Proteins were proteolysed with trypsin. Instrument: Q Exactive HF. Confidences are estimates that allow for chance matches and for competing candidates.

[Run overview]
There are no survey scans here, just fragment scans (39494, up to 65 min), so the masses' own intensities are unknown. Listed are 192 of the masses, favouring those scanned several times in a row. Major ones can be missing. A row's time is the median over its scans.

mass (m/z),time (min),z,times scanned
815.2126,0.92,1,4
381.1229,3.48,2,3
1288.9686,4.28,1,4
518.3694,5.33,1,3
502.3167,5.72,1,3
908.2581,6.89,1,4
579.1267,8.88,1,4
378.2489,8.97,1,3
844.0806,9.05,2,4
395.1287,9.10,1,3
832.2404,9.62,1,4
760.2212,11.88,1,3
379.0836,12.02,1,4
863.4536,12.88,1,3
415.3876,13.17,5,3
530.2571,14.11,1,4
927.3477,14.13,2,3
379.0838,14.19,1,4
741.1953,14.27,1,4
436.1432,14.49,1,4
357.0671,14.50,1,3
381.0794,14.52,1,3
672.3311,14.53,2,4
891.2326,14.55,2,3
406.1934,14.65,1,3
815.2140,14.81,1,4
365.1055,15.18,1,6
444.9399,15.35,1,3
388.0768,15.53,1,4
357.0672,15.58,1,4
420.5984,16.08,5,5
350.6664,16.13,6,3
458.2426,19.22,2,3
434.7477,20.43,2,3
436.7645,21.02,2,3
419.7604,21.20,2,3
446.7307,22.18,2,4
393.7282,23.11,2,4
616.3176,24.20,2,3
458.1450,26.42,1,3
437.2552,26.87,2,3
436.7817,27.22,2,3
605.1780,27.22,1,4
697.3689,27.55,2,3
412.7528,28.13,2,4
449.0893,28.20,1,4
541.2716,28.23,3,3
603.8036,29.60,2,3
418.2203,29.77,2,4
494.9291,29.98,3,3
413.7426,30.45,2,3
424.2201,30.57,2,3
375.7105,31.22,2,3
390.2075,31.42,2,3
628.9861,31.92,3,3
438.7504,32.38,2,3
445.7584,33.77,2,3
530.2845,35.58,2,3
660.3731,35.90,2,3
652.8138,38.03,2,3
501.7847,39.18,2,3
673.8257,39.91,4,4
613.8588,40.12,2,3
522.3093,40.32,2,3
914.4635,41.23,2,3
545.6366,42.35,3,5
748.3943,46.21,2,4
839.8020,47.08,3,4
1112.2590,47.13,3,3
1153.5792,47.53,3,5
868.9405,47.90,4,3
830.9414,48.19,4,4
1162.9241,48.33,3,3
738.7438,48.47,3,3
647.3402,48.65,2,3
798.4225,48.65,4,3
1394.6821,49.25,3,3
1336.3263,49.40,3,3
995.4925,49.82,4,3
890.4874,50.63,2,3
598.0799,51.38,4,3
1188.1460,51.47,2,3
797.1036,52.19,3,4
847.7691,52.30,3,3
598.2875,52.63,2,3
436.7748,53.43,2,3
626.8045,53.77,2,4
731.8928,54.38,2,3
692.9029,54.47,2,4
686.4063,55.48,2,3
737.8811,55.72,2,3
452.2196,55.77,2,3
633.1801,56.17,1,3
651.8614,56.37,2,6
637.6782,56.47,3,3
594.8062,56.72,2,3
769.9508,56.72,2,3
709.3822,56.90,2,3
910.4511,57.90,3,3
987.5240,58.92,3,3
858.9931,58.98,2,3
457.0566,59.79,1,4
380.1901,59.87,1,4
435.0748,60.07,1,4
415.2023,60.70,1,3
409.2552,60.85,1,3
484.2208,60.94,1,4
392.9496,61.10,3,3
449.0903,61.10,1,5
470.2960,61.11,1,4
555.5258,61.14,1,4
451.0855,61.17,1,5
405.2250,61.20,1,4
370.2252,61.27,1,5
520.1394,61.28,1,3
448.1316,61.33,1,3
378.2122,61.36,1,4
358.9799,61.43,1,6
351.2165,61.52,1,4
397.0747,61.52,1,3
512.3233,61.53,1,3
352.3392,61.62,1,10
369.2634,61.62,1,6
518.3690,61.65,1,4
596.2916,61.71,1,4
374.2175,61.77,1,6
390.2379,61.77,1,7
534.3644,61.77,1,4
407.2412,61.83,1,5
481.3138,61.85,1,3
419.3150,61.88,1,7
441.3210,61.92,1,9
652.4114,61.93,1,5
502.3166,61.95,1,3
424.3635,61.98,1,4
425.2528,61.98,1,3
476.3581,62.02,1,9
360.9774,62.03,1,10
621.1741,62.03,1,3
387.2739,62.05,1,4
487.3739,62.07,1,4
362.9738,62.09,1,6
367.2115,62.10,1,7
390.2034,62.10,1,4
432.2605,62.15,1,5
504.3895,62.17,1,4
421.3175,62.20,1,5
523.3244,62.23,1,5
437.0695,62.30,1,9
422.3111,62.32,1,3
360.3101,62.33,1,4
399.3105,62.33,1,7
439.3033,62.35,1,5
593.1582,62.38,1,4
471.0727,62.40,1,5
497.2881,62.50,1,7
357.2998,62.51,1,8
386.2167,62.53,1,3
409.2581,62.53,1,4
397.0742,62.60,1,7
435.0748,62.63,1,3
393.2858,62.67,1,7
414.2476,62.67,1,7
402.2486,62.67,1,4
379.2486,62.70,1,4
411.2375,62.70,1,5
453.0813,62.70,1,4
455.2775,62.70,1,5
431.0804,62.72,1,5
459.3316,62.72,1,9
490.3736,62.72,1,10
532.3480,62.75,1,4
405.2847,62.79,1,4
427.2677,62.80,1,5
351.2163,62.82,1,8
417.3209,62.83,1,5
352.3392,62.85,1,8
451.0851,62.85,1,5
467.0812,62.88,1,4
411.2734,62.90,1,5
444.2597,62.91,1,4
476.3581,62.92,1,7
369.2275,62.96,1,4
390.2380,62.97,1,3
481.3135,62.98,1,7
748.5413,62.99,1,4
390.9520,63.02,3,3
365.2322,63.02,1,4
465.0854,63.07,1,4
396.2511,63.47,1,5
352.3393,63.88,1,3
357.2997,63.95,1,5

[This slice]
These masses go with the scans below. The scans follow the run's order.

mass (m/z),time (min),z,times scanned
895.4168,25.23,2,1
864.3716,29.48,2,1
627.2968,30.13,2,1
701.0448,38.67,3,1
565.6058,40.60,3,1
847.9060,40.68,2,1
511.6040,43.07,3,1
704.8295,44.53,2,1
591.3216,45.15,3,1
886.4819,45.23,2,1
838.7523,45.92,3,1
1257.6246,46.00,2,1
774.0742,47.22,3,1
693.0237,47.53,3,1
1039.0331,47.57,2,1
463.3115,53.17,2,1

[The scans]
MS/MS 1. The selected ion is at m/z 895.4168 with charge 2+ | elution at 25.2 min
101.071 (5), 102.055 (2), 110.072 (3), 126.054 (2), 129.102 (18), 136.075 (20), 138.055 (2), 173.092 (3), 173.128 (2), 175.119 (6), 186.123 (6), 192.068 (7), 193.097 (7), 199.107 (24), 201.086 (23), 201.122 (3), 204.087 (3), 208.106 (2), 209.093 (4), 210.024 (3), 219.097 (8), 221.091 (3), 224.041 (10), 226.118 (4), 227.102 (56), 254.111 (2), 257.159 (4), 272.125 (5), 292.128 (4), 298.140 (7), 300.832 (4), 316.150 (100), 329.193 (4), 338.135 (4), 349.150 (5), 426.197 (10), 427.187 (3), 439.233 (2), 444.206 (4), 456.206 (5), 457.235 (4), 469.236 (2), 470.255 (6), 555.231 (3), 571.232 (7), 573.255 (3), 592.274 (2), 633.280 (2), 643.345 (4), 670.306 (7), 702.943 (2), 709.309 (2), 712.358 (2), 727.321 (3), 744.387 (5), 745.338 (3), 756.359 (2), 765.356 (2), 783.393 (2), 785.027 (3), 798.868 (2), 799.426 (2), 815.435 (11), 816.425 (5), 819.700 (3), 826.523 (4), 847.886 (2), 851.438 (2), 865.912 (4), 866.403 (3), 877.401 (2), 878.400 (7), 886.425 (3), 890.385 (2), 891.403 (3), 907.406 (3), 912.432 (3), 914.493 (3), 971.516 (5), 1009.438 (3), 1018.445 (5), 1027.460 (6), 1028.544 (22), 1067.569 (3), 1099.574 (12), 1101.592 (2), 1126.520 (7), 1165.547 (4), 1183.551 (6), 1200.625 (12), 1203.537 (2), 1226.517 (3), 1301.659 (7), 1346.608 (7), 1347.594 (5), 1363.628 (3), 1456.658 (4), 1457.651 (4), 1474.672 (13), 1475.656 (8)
ID: EAAGKPTQEDVGYQPEA
Match probability: 0.99
Peak annotations: y2 at 219.10 | y3 at 316.15 | y4 at 444.21 | y8 at 878.40 | b2 at 201.09 | b3 at 272.13 | b5 at 457.24 | b8 at 783.39 | b9 at 912.43 | b10 at 1027.46 | b11 at 1126.52 | b12 at 1183.55 | b12++ at 592.27 | b13 at 1346.61 | b14 at 1474.67 | y3-H2O at 298.14 | y4-H2O at 426.20 | y4-NH3 at 427.19 | y7-H2O at 745.34 | b3-H2O at 254.11 | b5-H2O at 439.23 | b10-H2O at 1009.44 | b12-H2O at 1165.55 | b14-H2O at 1456.66 | b14-NH3 at 1457.65 | a1 at 102.06 | a2 at 173.09 | prec-H2O++ at 886.43 | int. GK at 186.12 | int. GY-CO at 193.10 | int. PT at 199.11 | int. PE-H2O at 209.09 | int. GY at 221.09 | int. QP at 226.12 | int. PE at 227.10 | int. AGK at 257.16 | int. YQ at 292.13 | int. GYQ at 349.15 | int. PTQE at 456.21 | int. PTQED at 571.23 | imm Q at 101.07 | imm Y at 136.08

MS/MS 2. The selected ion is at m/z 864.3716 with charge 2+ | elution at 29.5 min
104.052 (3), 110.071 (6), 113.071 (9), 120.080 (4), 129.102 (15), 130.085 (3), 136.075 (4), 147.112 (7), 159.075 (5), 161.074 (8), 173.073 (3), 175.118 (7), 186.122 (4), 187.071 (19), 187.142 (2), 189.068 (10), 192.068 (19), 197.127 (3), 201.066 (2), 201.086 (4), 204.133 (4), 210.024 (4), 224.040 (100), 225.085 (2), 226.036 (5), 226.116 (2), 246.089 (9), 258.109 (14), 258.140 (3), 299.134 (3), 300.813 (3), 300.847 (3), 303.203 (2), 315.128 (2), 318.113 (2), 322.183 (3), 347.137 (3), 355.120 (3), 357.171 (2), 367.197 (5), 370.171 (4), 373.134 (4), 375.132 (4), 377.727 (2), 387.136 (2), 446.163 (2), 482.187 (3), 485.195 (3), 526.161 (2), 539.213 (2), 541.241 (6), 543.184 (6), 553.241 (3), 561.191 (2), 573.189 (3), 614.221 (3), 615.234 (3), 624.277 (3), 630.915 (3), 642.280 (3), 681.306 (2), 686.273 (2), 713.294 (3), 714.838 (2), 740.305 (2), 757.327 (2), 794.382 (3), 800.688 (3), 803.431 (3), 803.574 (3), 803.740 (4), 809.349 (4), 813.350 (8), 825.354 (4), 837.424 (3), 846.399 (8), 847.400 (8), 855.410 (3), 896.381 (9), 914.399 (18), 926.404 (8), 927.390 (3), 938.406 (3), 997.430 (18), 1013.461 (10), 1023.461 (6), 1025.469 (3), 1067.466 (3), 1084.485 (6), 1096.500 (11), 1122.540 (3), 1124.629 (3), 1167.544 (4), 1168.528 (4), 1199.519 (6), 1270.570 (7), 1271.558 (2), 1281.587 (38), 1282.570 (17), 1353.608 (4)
ID: unidentified

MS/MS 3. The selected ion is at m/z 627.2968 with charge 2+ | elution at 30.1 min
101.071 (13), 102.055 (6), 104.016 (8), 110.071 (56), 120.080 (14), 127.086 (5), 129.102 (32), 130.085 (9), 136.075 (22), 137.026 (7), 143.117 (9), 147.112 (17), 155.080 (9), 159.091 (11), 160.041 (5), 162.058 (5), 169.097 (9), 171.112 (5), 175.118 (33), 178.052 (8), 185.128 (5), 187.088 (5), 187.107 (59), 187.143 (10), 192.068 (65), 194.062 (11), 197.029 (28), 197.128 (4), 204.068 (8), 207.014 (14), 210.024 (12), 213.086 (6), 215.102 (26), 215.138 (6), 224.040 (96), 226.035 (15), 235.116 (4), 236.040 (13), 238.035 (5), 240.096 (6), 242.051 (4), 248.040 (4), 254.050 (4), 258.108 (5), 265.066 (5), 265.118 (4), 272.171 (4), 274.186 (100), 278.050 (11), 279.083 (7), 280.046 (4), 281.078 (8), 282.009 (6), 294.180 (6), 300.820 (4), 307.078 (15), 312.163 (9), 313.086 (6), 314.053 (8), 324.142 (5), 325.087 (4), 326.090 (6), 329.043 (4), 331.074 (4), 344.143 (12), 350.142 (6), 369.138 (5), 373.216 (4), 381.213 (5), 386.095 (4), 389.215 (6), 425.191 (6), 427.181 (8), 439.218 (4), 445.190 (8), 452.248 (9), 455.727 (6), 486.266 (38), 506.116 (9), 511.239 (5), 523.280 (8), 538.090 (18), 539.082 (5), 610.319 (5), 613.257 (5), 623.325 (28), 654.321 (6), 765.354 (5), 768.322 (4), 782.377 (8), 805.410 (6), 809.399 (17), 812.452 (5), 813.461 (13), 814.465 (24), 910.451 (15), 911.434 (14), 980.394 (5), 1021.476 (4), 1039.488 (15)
ID: DVETWHPDVR
Match probability: 0.99
Peak annotations: y1 at 175.12 | y2 at 274.19 | y3 at 389.22 | y4 at 486.27 | y5 at 623.33 | y5++ at 312.16 | y6 at 809.40 | y7 at 910.45 | y7++ at 455.73 | y8 at 1039.49 | b2 at 215.10 | b3 at 344.14 | b4 at 445.19 | b6 at 768.32 | b8 at 980.39 | y8-H2O at 1021.48 | y8-H2O++ at 511.24 | b4-H2O at 427.18 | b5-H2O at 613.26 | a2 at 187.11 | int. HPD at 350.14 | int. TWH at 425.19 | imm E at 102.06 | imm H at 110.07 | imm W at 159.09

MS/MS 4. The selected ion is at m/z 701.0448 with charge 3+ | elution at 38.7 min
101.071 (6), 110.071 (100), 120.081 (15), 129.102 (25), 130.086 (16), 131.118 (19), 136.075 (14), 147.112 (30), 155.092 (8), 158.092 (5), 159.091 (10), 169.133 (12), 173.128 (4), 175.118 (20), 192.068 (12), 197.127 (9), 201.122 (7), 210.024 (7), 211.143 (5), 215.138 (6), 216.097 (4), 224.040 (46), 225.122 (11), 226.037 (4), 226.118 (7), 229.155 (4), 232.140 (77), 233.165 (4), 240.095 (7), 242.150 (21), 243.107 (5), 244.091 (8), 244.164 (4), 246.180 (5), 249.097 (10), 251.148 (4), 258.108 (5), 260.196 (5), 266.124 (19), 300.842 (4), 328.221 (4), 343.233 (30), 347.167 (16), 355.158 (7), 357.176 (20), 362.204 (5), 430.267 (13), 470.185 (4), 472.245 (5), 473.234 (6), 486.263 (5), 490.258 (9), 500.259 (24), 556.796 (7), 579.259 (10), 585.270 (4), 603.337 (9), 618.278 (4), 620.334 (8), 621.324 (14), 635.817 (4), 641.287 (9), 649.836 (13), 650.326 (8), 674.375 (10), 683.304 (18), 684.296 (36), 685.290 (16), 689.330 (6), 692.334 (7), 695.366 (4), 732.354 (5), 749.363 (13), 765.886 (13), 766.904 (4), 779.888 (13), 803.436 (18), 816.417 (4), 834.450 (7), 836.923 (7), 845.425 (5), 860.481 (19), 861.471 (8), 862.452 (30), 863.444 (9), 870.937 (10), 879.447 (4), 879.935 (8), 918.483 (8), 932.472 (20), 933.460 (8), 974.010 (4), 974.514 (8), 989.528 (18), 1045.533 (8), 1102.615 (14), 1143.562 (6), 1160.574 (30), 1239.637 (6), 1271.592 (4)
ID: HQNQALGLHLEGPYLSPVK
Match probability: 0.99
Peak annotations: y1 at 147.11 | y2 at 246.18 | y3 at 343.23 | y4 at 430.27 | y8 at 860.48 | y9 at 989.53 | y10 at 1102.62 | y11++ at 620.33 | y16++ at 861.47 | b2 at 266.12 | b5 at 579.26 | b6 at 692.33 | b7 at 749.36 | b8 at 862.45 | b9++ at 500.26 | b10++ at 556.80 | b11++ at 621.32 | b12++ at 649.84 | b14++ at 779.89 | b16++ at 879.94 | y1-H2O at 129.10 | y1-NH3 at 130.09 | y2-NH3 at 229.16 | y9-H2O++ at 486.26 | y18-NH3++ at 974.01 | b2-NH3 at 249.10 | b7-NH3 at 732.35 | b8-NH3 at 845.43 | b16-H2O++ at 870.94 | a8 at 834.45 | prec-NH3+++ at 695.37 | int. ALG at 242.15 | imm Q at 101.07 | imm H at 110.07 | imm Y at 136.08 | y18-NH3++ M+1 at 974.51

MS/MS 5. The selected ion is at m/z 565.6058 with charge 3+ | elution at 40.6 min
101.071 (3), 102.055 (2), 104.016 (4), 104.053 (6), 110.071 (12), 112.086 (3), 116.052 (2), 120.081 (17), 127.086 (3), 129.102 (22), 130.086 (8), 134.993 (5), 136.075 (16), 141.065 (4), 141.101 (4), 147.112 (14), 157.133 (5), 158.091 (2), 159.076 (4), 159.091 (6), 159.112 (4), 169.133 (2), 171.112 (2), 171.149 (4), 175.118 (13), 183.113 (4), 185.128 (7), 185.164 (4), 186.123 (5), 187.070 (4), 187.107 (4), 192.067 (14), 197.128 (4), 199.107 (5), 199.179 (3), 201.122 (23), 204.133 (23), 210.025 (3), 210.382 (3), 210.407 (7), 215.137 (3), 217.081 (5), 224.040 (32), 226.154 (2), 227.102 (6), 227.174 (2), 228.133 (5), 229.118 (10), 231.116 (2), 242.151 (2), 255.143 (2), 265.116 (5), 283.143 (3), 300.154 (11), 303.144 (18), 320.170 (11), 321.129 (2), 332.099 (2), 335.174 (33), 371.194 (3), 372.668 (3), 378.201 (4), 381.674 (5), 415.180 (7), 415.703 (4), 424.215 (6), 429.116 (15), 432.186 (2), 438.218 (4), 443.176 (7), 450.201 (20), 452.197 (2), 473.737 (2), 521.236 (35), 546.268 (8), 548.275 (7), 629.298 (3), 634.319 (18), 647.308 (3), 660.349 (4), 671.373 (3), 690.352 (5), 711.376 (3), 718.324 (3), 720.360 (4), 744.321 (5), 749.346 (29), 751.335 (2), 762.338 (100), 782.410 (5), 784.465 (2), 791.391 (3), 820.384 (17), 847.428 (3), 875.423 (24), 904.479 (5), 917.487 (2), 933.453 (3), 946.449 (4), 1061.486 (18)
ID: YRPETDLADLADMGK
Match probability: 0.99
Peak annotations: y1 at 147.11 | y2 at 204.13 | y3 at 335.17 | y4 at 450.20 | y5 at 521.24 | y6 at 634.32 | y7 at 749.35 | y8 at 820.38 | b2 at 320.17 | b4 at 546.27 | b5 at 647.31 | b6 at 762.34 | b6++ at 381.67 | b7 at 875.42 | b7++ at 438.22 | b8++ at 473.74 | b9 at 1061.49 | y1-H2O at 129.10 | y1-NH3 at 130.09 | y2-H2O at 186.12 | y2-NH3 at 187.11 | y4-H2O at 432.19 | b2-NH3 at 303.14 | b5-H2O at 629.30 | b6-H2O at 744.32 | b6-H2O++ at 372.67 | a7 at 847.43 | int. LA-CO at 157.13 | int. AD-CO at 159.08 | int. LA at 185.13 | int. AD at 187.07 | int. PE-CO at 199.11 | int. DL-CO at 201.12 | int. TD at 217.08 | int. PE at 227.10 | int. DL at 229.12 | int. DLA at 300.15 | int. DLAD at 415.18 | int. PETD at 443.18 | imm E at 102.06 | imm M at 104.05 | imm R-NH3 at 112.09 | imm Y at 136.08

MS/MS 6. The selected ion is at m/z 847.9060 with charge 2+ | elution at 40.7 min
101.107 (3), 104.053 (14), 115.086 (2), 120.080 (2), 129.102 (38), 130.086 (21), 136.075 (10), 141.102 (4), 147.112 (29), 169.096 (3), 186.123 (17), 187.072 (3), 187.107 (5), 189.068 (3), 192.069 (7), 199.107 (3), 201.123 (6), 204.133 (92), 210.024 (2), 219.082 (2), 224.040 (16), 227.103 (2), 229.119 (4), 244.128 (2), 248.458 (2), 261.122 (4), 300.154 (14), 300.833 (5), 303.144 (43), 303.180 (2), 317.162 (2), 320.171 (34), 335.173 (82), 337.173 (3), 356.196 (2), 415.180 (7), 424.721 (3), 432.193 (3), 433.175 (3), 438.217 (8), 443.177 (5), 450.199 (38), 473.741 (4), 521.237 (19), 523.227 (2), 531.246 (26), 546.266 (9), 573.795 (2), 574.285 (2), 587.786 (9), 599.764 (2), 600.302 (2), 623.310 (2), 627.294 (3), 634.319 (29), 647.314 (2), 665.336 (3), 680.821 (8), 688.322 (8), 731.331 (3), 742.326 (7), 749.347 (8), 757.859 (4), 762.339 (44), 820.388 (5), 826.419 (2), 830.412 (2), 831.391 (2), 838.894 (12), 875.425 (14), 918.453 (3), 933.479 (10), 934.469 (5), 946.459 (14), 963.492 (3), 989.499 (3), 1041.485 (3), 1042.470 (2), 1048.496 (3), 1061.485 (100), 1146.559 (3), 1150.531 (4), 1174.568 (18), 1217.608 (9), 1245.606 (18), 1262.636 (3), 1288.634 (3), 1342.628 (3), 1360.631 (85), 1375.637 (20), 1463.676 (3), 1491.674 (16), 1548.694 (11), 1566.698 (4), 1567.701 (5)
The same neutral mass as scan 5, in a different charge state and at about the same time. Recurring here: that scan's y1, y2, y3, y4, y5, y6, y7 and y8.
ID: YRPETDLADLADMGK
Match probability: 0.99
Peak annotations: y1 at 147.11 | y2 at 204.13 | y3 at 335.17 | y4 at 450.20 | y5 at 521.24 | y6 at 634.32 | y7 at 749.35 | y8 at 820.39 | y10 at 1048.50 | y13 at 1375.64 | y13++ at 688.32 | b2 at 320.17 | b4 at 546.27 | b5 at 647.31 | b6 at 762.34 | b7 at 875.43 | b7++ at 438.22 | b8 at 946.46 | b9 at 1061.49 | b9++ at 531.25 | b10 at 1174.57 | b10++ at 587.79 | b11 at 1245.61 | b11++ at 623.31 | b12 at 1360.63 | b12++ at 680.82 | b13 at 1491.67 | b14 at 1548.69 | y1-H2O at 129.10 | y1-NH3 at 130.09 | y2-H2O at 186.12 | y2-NH3 at 187.11 | y3-H2O at 317.16 | y4-H2O at 432.19 | y4-NH3 at 433.18 | y7-H2O at 731.33 | y14-NH3++ at 757.86 | b2-NH3 at 303.14 | b12-H2O at 1342.63 | a11 at 1217.61 | a13 at 1463.68 | prec-H2O++ at 838.89 | int. AD at 187.07 | int. MG at 189.07 | int. PE-CO at 199.11 | int. DL-CO at 201.12 | int. PE at 227.10 | int. DL at 229.12 | int. DLA at 300.15 | int. DLAD at 415.18 | int. PETD at 443.18 | int. PETDLA at 627.29 | imm K at 101.11 | imm M at 104.05 | imm Y at 136.08

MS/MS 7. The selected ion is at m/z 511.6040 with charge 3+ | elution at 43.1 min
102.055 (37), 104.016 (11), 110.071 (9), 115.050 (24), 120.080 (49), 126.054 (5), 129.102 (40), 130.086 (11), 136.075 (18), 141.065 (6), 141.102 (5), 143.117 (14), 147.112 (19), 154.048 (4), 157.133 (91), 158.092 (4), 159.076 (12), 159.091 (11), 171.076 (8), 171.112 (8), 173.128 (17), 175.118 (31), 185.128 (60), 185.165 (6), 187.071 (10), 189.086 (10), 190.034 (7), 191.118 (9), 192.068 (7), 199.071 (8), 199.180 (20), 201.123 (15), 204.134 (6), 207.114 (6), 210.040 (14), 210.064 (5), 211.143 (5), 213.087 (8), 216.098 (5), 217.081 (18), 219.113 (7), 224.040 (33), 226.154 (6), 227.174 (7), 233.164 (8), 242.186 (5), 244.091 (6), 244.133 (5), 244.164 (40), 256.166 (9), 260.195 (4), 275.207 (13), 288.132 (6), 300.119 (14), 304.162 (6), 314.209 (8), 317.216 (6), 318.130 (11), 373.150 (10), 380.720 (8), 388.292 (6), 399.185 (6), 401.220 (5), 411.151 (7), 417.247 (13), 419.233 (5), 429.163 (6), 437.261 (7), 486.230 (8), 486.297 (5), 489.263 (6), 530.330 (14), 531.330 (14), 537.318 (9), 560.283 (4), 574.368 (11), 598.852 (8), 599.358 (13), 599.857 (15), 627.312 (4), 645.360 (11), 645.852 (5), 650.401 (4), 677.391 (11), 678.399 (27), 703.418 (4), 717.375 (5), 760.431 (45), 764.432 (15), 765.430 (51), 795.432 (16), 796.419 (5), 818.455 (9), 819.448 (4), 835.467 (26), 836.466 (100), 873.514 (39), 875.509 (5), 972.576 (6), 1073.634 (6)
ID: GGESETVIGEWLKK
Match probability: 0.99
Peak annotations: y1 at 147.11 | y2 at 275.21 | y3 at 388.29 | y4 at 574.37 | y5 at 703.42 | y6 at 760.43 | y6++ at 380.72 | y7 at 873.51 | y7++ at 437.26 | y8 at 972.58 | y9 at 1073.63 | y9++ at 537.32 | y11++ at 645.36 | b2 at 115.05 | b3 at 244.09 | y1-H2O at 129.10 | y1-NH3 at 130.09 | a3 at 216.10 | imm E at 102.06 | imm W at 159.09

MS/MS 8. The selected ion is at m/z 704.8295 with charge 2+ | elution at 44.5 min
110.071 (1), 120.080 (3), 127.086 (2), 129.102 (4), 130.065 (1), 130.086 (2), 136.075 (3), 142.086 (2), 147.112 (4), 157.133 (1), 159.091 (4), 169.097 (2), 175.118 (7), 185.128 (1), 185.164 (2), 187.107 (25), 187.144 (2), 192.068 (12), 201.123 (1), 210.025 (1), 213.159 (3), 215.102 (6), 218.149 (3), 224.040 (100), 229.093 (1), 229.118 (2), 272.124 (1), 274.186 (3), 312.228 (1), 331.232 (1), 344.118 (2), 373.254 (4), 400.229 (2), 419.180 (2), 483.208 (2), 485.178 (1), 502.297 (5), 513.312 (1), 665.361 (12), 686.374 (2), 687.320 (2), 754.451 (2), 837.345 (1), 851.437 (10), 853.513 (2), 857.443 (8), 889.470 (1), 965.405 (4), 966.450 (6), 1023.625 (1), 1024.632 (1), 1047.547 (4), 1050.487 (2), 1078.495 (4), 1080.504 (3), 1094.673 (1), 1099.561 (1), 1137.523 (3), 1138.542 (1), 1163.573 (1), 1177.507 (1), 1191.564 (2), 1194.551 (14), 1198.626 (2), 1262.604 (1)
ID: no reliable match

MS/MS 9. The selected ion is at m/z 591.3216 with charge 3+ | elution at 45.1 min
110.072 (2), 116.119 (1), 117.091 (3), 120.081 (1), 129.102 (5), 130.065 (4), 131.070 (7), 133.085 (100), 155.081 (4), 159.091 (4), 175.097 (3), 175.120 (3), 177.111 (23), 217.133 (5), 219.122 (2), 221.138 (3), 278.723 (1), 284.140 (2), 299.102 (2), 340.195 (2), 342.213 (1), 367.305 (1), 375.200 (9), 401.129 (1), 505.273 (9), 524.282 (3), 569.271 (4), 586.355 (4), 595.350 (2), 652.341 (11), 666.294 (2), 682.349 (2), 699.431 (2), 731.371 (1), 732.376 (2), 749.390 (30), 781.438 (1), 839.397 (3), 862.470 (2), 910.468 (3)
ID: VKNPGVWELPFGTTAR
Match probability: 0.99
Peak annotations: y1 at 175.12 | y5 at 505.27 | y6 at 652.34 | y7 at 749.39 | y7++ at 375.20 | y8 at 862.47 | b3 at 342.21 | b6 at 595.35 | b7 at 781.44 | b8 at 910.47 | y7-H2O at 731.37 | y7-NH3 at 732.38 | int. KNP at 340.20 | int. PGVWE at 569.27 | imm F at 120.08 | imm W at 159.09

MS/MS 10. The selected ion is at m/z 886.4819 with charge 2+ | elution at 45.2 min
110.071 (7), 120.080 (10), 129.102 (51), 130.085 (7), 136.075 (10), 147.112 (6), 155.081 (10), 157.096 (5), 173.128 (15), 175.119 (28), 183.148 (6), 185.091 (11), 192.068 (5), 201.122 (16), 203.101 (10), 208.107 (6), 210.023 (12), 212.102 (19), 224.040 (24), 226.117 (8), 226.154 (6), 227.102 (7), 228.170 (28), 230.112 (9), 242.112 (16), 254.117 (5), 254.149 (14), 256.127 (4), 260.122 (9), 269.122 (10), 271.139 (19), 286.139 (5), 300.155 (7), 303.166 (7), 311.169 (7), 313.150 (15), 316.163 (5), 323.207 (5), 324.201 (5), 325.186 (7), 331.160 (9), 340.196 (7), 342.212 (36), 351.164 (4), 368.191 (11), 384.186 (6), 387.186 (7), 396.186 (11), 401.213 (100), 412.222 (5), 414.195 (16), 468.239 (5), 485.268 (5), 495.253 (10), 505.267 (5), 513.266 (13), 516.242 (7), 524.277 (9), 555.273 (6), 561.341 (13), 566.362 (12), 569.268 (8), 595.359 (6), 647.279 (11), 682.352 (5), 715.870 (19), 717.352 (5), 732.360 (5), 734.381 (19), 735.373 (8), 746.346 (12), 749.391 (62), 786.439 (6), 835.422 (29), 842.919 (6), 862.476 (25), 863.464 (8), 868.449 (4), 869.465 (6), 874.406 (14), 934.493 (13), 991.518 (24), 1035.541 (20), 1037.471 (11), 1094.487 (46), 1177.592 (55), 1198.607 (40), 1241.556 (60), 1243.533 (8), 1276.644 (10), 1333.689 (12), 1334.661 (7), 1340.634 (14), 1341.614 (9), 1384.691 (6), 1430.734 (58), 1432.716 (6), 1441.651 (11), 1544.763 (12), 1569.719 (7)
The same neutral mass as scan 9, at another charge and at about the same time. Shared peaks include that scan's b3, b6, y1, y5, y7 and y8.
ID: VKNPGVWELPFGTTAR
Match probability: 0.99
Peak annotations: y1 at 175.12 | y5 at 505.27 | y7 at 749.39 | y8 at 862.48 | y9 at 991.52 | y10 at 1177.59 | y11 at 1276.64 | y12 at 1333.69 | y13 at 1430.73 | y13++ at 715.87 | y14 at 1544.76 | b2 at 228.17 | b3 at 342.21 | b6 at 595.36 | y7-NH3 at 732.36 | b3-H2O at 324.20 | b3-NH3 at 325.19 | int. GTT-H2O at 242.11 | int. PGV at 254.15 | int. GTT at 260.12 | int. NPG at 269.12 | int. GTTA at 331.16 | int. KNP at 340.20 | int. NPGV at 368.19 | int. PGVWE at 569.27 | int. PGVWEL at 682.35 | imm F at 120.08
Probable second peptide in the scan: ADISSVYTVTGPLYER (2+, m/z 885.95): b3 at 300.16 | b4 at 387.19 | y6 at 734.38 | y7 at 835.42 | y8 at 934.49 | y9 at 1035.54 | y10 at 1198.61

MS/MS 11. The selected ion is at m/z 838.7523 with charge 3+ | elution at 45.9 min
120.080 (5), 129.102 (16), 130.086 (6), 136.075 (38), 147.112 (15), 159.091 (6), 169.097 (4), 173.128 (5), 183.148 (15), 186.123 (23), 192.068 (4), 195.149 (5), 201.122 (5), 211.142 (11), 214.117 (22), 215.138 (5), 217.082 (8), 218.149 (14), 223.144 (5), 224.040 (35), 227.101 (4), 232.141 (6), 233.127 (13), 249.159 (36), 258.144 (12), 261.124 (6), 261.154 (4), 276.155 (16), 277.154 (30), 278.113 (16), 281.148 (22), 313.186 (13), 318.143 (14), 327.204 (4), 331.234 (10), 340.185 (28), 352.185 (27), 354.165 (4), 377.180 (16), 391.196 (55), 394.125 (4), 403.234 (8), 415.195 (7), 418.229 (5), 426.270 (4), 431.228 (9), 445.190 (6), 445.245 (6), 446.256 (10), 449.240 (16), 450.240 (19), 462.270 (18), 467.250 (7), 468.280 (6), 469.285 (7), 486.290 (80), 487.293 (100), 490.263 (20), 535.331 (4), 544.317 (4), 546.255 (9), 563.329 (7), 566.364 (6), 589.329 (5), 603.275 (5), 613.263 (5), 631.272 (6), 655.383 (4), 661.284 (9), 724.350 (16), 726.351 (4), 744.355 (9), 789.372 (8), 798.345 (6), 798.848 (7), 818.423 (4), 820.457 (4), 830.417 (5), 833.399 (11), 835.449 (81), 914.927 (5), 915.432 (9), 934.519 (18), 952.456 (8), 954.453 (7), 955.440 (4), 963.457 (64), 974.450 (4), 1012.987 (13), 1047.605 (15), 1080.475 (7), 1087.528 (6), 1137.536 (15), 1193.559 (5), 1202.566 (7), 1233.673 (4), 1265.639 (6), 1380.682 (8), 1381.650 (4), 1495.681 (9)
ID: LYNVVPYGIDDKGQIDYDDLAK
Match probability: 0.99
Peak annotations: y1 at 147.11 | y2 at 218.15 | y3 at 331.23 | y4 at 446.26 | y5++ at 281.15 | y6 at 724.35 | y8 at 952.46 | y10 at 1137.54 | y11 at 1265.64 | y13 at 1495.68 | y15++ at 833.40 | y16++ at 914.93 | y17++ at 963.46 | y18++ at 1012.99 | b2 at 277.15 | b3 at 391.20 | b4 at 490.26 | b5 at 589.33 | y1-H2O at 129.10 | y1-NH3 at 130.09 | y2-NH3 at 201.12 | y6-NH3++ at 354.17 | y17-H2O++ at 954.45 | a2 at 249.16 | a4 at 462.27 | int. NVV at 313.19 | int. PYG at 318.14 | int. YNV at 377.18 | int. DYD at 394.13 | int. PYGI at 431.23 | int. PYGID at 546.26 | int. PYGIDD at 661.28 | imm Y at 136.08 | y16++ M+1 at 915.43
Probable second peptide in the scan: SELDWLVPHQANLR (2+, m/z 839.44): b2 at 217.08 | b4 at 445.19 | b5 at 631.27 | b6 at 744.36 | y7 at 835.45 | y8 at 934.52 | y9 at 1047.61 | y10 at 1233.67

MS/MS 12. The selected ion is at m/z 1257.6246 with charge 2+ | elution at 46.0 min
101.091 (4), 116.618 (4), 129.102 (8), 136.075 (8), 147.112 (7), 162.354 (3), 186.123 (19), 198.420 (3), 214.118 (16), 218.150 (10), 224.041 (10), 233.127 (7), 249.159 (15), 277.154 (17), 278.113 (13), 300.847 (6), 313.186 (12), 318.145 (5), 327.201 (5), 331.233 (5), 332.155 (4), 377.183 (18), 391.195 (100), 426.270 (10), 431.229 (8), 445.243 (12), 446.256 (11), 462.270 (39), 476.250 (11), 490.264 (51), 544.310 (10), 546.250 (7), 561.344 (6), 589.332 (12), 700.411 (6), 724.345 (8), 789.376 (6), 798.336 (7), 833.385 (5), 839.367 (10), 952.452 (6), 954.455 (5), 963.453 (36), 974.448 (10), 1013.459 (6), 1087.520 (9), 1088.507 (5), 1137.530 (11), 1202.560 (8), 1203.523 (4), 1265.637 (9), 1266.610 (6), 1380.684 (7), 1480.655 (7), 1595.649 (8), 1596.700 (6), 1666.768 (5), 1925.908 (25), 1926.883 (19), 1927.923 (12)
Same neutral mass as scan 11, at another charge and at about the same time. Shared peaks include scan 11's y3, y4, y6, y8, y10, y11, y15++ and y17++.
ID: LYNVVPYGIDDKGQIDYDDLAK
Match probability: 0.99
Peak annotations: y1 at 147.11 | y2 at 218.15 | y3 at 331.23 | y4 at 446.26 | y6 at 724.35 | y7 at 839.37 | y8 at 952.45 | y10 at 1137.53 | y11 at 1265.64 | y12 at 1380.68 | y15++ at 833.39 | y17 at 1925.91 | y17++ at 963.45 | b2 at 277.15 | b3 at 391.20 | b4 at 490.26 | b5 at 589.33 | y1-H2O at 129.10 | y17-H2O++ at 954.46 | a2 at 249.16 | a4 at 462.27 | int. KG at 186.12 | int. NV at 214.12 | int. YN at 278.11 | int. NVV at 313.19 | int. PYG at 318.15 | int. YNV at 377.18 | int. PYGI at 431.23 | int. YNVV at 476.25 | int. PYGID at 546.25 | imm Y at 136.08

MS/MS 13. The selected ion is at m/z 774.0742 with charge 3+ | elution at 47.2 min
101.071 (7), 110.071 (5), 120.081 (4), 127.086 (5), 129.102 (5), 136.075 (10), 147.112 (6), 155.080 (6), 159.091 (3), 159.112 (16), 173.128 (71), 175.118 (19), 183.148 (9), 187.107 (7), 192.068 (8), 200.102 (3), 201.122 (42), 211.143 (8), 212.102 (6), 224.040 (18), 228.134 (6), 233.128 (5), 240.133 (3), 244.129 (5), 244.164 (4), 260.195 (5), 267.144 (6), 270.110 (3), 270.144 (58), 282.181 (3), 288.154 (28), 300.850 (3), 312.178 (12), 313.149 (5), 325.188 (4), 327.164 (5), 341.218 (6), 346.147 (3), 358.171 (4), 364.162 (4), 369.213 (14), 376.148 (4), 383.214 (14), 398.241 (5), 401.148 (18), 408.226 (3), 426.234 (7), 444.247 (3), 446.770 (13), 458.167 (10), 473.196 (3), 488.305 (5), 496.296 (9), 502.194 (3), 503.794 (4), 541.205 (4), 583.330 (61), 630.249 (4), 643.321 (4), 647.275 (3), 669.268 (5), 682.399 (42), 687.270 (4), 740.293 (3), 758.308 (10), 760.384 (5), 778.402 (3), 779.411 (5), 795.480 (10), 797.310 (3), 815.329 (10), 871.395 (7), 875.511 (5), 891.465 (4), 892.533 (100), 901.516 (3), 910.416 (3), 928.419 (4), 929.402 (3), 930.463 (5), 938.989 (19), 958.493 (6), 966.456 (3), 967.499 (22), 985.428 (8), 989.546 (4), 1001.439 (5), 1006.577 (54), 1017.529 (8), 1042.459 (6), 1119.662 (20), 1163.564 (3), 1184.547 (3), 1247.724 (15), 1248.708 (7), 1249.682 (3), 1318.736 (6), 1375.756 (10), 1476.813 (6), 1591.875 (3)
ID: SLSVGPGMDTGAQINPLVSLAHR
Match probability: 0.99
Peak annotations: y1 at 175.12 | y2 at 312.18 | y3 at 383.21 | y4 at 496.30 | y5 at 583.33 | y6 at 682.40 | y7 at 795.48 | y7++ at 398.24 | y8 at 892.53 | y8++ at 446.77 | y9 at 1006.58 | y9++ at 503.79 | y10 at 1119.66 | y11 at 1247.72 | y12 at 1318.74 | y13 at 1375.76 | y14 at 1476.81 | y15 at 1591.88 | y18++ at 938.99 | y19++ at 967.50 | b2 at 201.12 | b3 at 288.15 | b5 at 444.25 | y8-NH3 at 875.51 | y9-NH3 at 989.55 | y18-NH3++ at 930.46 | y19-H2O++ at 958.49 | b3-H2O at 270.14 | b4-H2O at 369.21 | b5-H2O at 426.23 | a2 at 173.13 | int. GP-CO at 127.09 | int. GP at 155.08 | int. SV-CO at 159.11 | int. PL-CO at 183.15 | int. SV at 187.11 | int. AQ at 200.10 | int. PL at 211.14 | int. NP at 212.10 | int. IN at 228.13 | int. SVG at 244.13 | int. INP at 325.19 | int. TGAQ at 358.17 | int. PGMD at 401.15 | int. PGMDT at 502.19 | imm Q at 101.07 | imm H at 110.07

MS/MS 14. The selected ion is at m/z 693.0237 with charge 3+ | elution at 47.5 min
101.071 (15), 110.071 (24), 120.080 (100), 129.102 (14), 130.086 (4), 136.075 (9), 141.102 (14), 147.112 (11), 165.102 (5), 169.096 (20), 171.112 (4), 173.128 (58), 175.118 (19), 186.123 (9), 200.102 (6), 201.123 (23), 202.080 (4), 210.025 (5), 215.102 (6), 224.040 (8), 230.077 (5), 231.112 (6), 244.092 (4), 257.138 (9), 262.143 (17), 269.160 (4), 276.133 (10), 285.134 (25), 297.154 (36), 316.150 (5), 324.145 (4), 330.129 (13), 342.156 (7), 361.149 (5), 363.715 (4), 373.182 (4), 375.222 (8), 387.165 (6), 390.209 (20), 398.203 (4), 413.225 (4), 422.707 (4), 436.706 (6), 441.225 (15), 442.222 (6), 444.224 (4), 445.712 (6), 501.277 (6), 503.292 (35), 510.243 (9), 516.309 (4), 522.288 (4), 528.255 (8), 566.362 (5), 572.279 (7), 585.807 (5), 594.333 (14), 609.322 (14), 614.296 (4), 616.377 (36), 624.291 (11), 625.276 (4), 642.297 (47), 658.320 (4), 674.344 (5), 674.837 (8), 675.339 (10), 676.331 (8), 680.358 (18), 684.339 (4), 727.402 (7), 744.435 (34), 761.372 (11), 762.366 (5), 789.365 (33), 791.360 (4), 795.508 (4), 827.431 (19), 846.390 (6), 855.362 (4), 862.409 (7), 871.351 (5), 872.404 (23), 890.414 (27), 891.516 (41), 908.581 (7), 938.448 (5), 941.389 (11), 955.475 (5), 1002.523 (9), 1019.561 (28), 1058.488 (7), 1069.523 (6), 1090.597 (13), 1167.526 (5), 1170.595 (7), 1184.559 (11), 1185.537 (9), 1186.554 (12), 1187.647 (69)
ID: HFGVSNFTPAQFQLLQSR
Match probability: 0.99
Peak annotations: y1 at 175.12 | y3 at 390.21 | y4 at 503.29 | y5 at 616.38 | y6 at 744.44 | y8 at 1019.56 | y9 at 1090.60 | y10 at 1187.65 | y10++ at 594.33 | b2 at 285.13 | b3 at 342.16 | b4 at 441.23 | b5 at 528.26 | b6 at 642.30 | b7 at 789.37 | b8 at 890.41 | b8++ at 445.71 | b11 at 1186.55 | y3-NH3 at 373.18 | y6-NH3 at 727.40 | y6-H2O++ at 363.72 | y8-H2O++ at 501.28 | b3-H2O at 324.15 | b5-H2O at 510.24 | b6-H2O at 624.29 | b6-NH3 at 625.28 | b8-H2O at 872.40 | b8-H2O++ at 436.71 | a2 at 257.14 | a4 at 413.23 | a7 at 761.37 | int. PA-CO at 141.10 | int. PA at 169.10 | int. AQ at 200.10 | int. SN at 202.08 | int. QF at 276.13 | int. PAQ at 297.15 | int. TPAQ at 398.20 | int. PAQF at 444.22 | int. PAQFQ at 572.28 | imm Q at 101.07 | imm H at 110.07 | imm F at 120.08

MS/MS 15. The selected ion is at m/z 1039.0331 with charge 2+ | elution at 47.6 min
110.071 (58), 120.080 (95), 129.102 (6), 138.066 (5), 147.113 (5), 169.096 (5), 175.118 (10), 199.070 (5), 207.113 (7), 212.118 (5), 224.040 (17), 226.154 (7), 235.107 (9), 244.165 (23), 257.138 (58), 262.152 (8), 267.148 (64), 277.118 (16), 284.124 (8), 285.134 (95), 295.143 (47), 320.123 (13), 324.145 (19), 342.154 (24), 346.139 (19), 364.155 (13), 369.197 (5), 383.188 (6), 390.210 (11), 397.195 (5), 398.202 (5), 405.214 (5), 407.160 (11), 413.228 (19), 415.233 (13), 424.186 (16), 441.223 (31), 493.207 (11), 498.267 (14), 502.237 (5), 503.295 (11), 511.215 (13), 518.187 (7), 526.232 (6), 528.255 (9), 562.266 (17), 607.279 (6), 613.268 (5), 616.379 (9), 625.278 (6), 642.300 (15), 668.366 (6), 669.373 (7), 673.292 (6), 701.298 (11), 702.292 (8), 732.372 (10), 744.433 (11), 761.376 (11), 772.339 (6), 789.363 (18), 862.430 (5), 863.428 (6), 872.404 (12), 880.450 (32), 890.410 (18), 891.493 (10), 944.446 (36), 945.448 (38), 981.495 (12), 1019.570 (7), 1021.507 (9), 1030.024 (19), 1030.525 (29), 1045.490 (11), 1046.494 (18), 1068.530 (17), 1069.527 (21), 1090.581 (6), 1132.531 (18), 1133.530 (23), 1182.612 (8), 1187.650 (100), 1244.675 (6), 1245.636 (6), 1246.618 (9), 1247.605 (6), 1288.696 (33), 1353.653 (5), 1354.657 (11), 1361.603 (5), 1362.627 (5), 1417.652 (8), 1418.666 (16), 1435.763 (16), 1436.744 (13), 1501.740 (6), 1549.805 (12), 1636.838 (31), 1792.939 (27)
Same neutral mass as scan 14, at another charge and at about the same time. Shared peaks include that scan's b8, y1, y3, y4, y5, y6, y8 and y10.
ID: HFGVSNFTPAQFQLLQSR
Match probability: 0.99
Peak annotations: y1 at 175.12 | y2 at 262.15 | y3 at 390.21 | y4 at 503.30 | y5 at 616.38 | y6 at 744.43 | y7 at 891.49 | y8 at 1019.57 | y10 at 1187.65 | y11 at 1288.70 | y12 at 1435.76 | y13 at 1549.81 | y14 at 1636.84 | y16 at 1792.94 | b2 at 285.13 | b3 at 342.15 | b4 at 441.22 | b5 at 528.26 | b6 at 642.30 | b7 at 789.36 | b8 at 890.41 | b3-H2O at 324.15 | b6-NH3 at 625.28 | b7-NH3 at 772.34 | b8-H2O at 872.40 | a2 at 257.14 | a4 at 413.23 | prec-H2O++ at 1030.02 | prec-NH3++ at 1030.53 | int. PA at 169.10 | int. TPAQ at 398.20 | imm H at 110.07 | imm F at 120.08

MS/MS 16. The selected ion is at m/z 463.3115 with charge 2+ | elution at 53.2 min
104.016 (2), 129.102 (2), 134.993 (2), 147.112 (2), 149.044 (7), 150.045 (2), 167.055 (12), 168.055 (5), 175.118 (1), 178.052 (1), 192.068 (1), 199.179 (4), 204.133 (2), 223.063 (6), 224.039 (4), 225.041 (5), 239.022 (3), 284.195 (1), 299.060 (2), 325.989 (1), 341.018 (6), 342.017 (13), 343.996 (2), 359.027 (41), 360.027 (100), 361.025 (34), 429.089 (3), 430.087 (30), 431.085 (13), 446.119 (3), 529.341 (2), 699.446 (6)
ID: LLGLGALLR
Match probability: 0.45
Peak annotations: y1 at 175.12 | y5 at 529.34 | y7 at 699.45 | b3 at 284.20 | a2 at 199.18

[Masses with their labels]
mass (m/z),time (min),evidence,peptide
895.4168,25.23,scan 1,EAAGKPTQEDVGYQPEA
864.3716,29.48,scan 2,no label
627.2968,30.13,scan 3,DVETWHPDVR
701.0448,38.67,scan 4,HQNQALGLHLEGPYLSPVK
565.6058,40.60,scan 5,YRPETDLADLADMGK
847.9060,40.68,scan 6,YRPETDLADLADMGK
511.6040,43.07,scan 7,GGESETVIGEWLKK
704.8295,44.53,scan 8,no label
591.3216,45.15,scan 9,VKNPGVWELPFGTTAR
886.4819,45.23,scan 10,VKNPGVWELPFGTTAR
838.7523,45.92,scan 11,LYNVVPYGIDDKGQIDYDDLAK
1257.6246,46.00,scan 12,LYNVVPYGIDDKGQIDYDDLAK
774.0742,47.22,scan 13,SLSVGPGMDTGAQINPLVSLAHR
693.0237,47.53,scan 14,HFGVSNFTPAQFQLLQSR
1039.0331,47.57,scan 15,HFGVSNFTPAQFQLLQSR
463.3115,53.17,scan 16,LLGLGALLR (only a guess)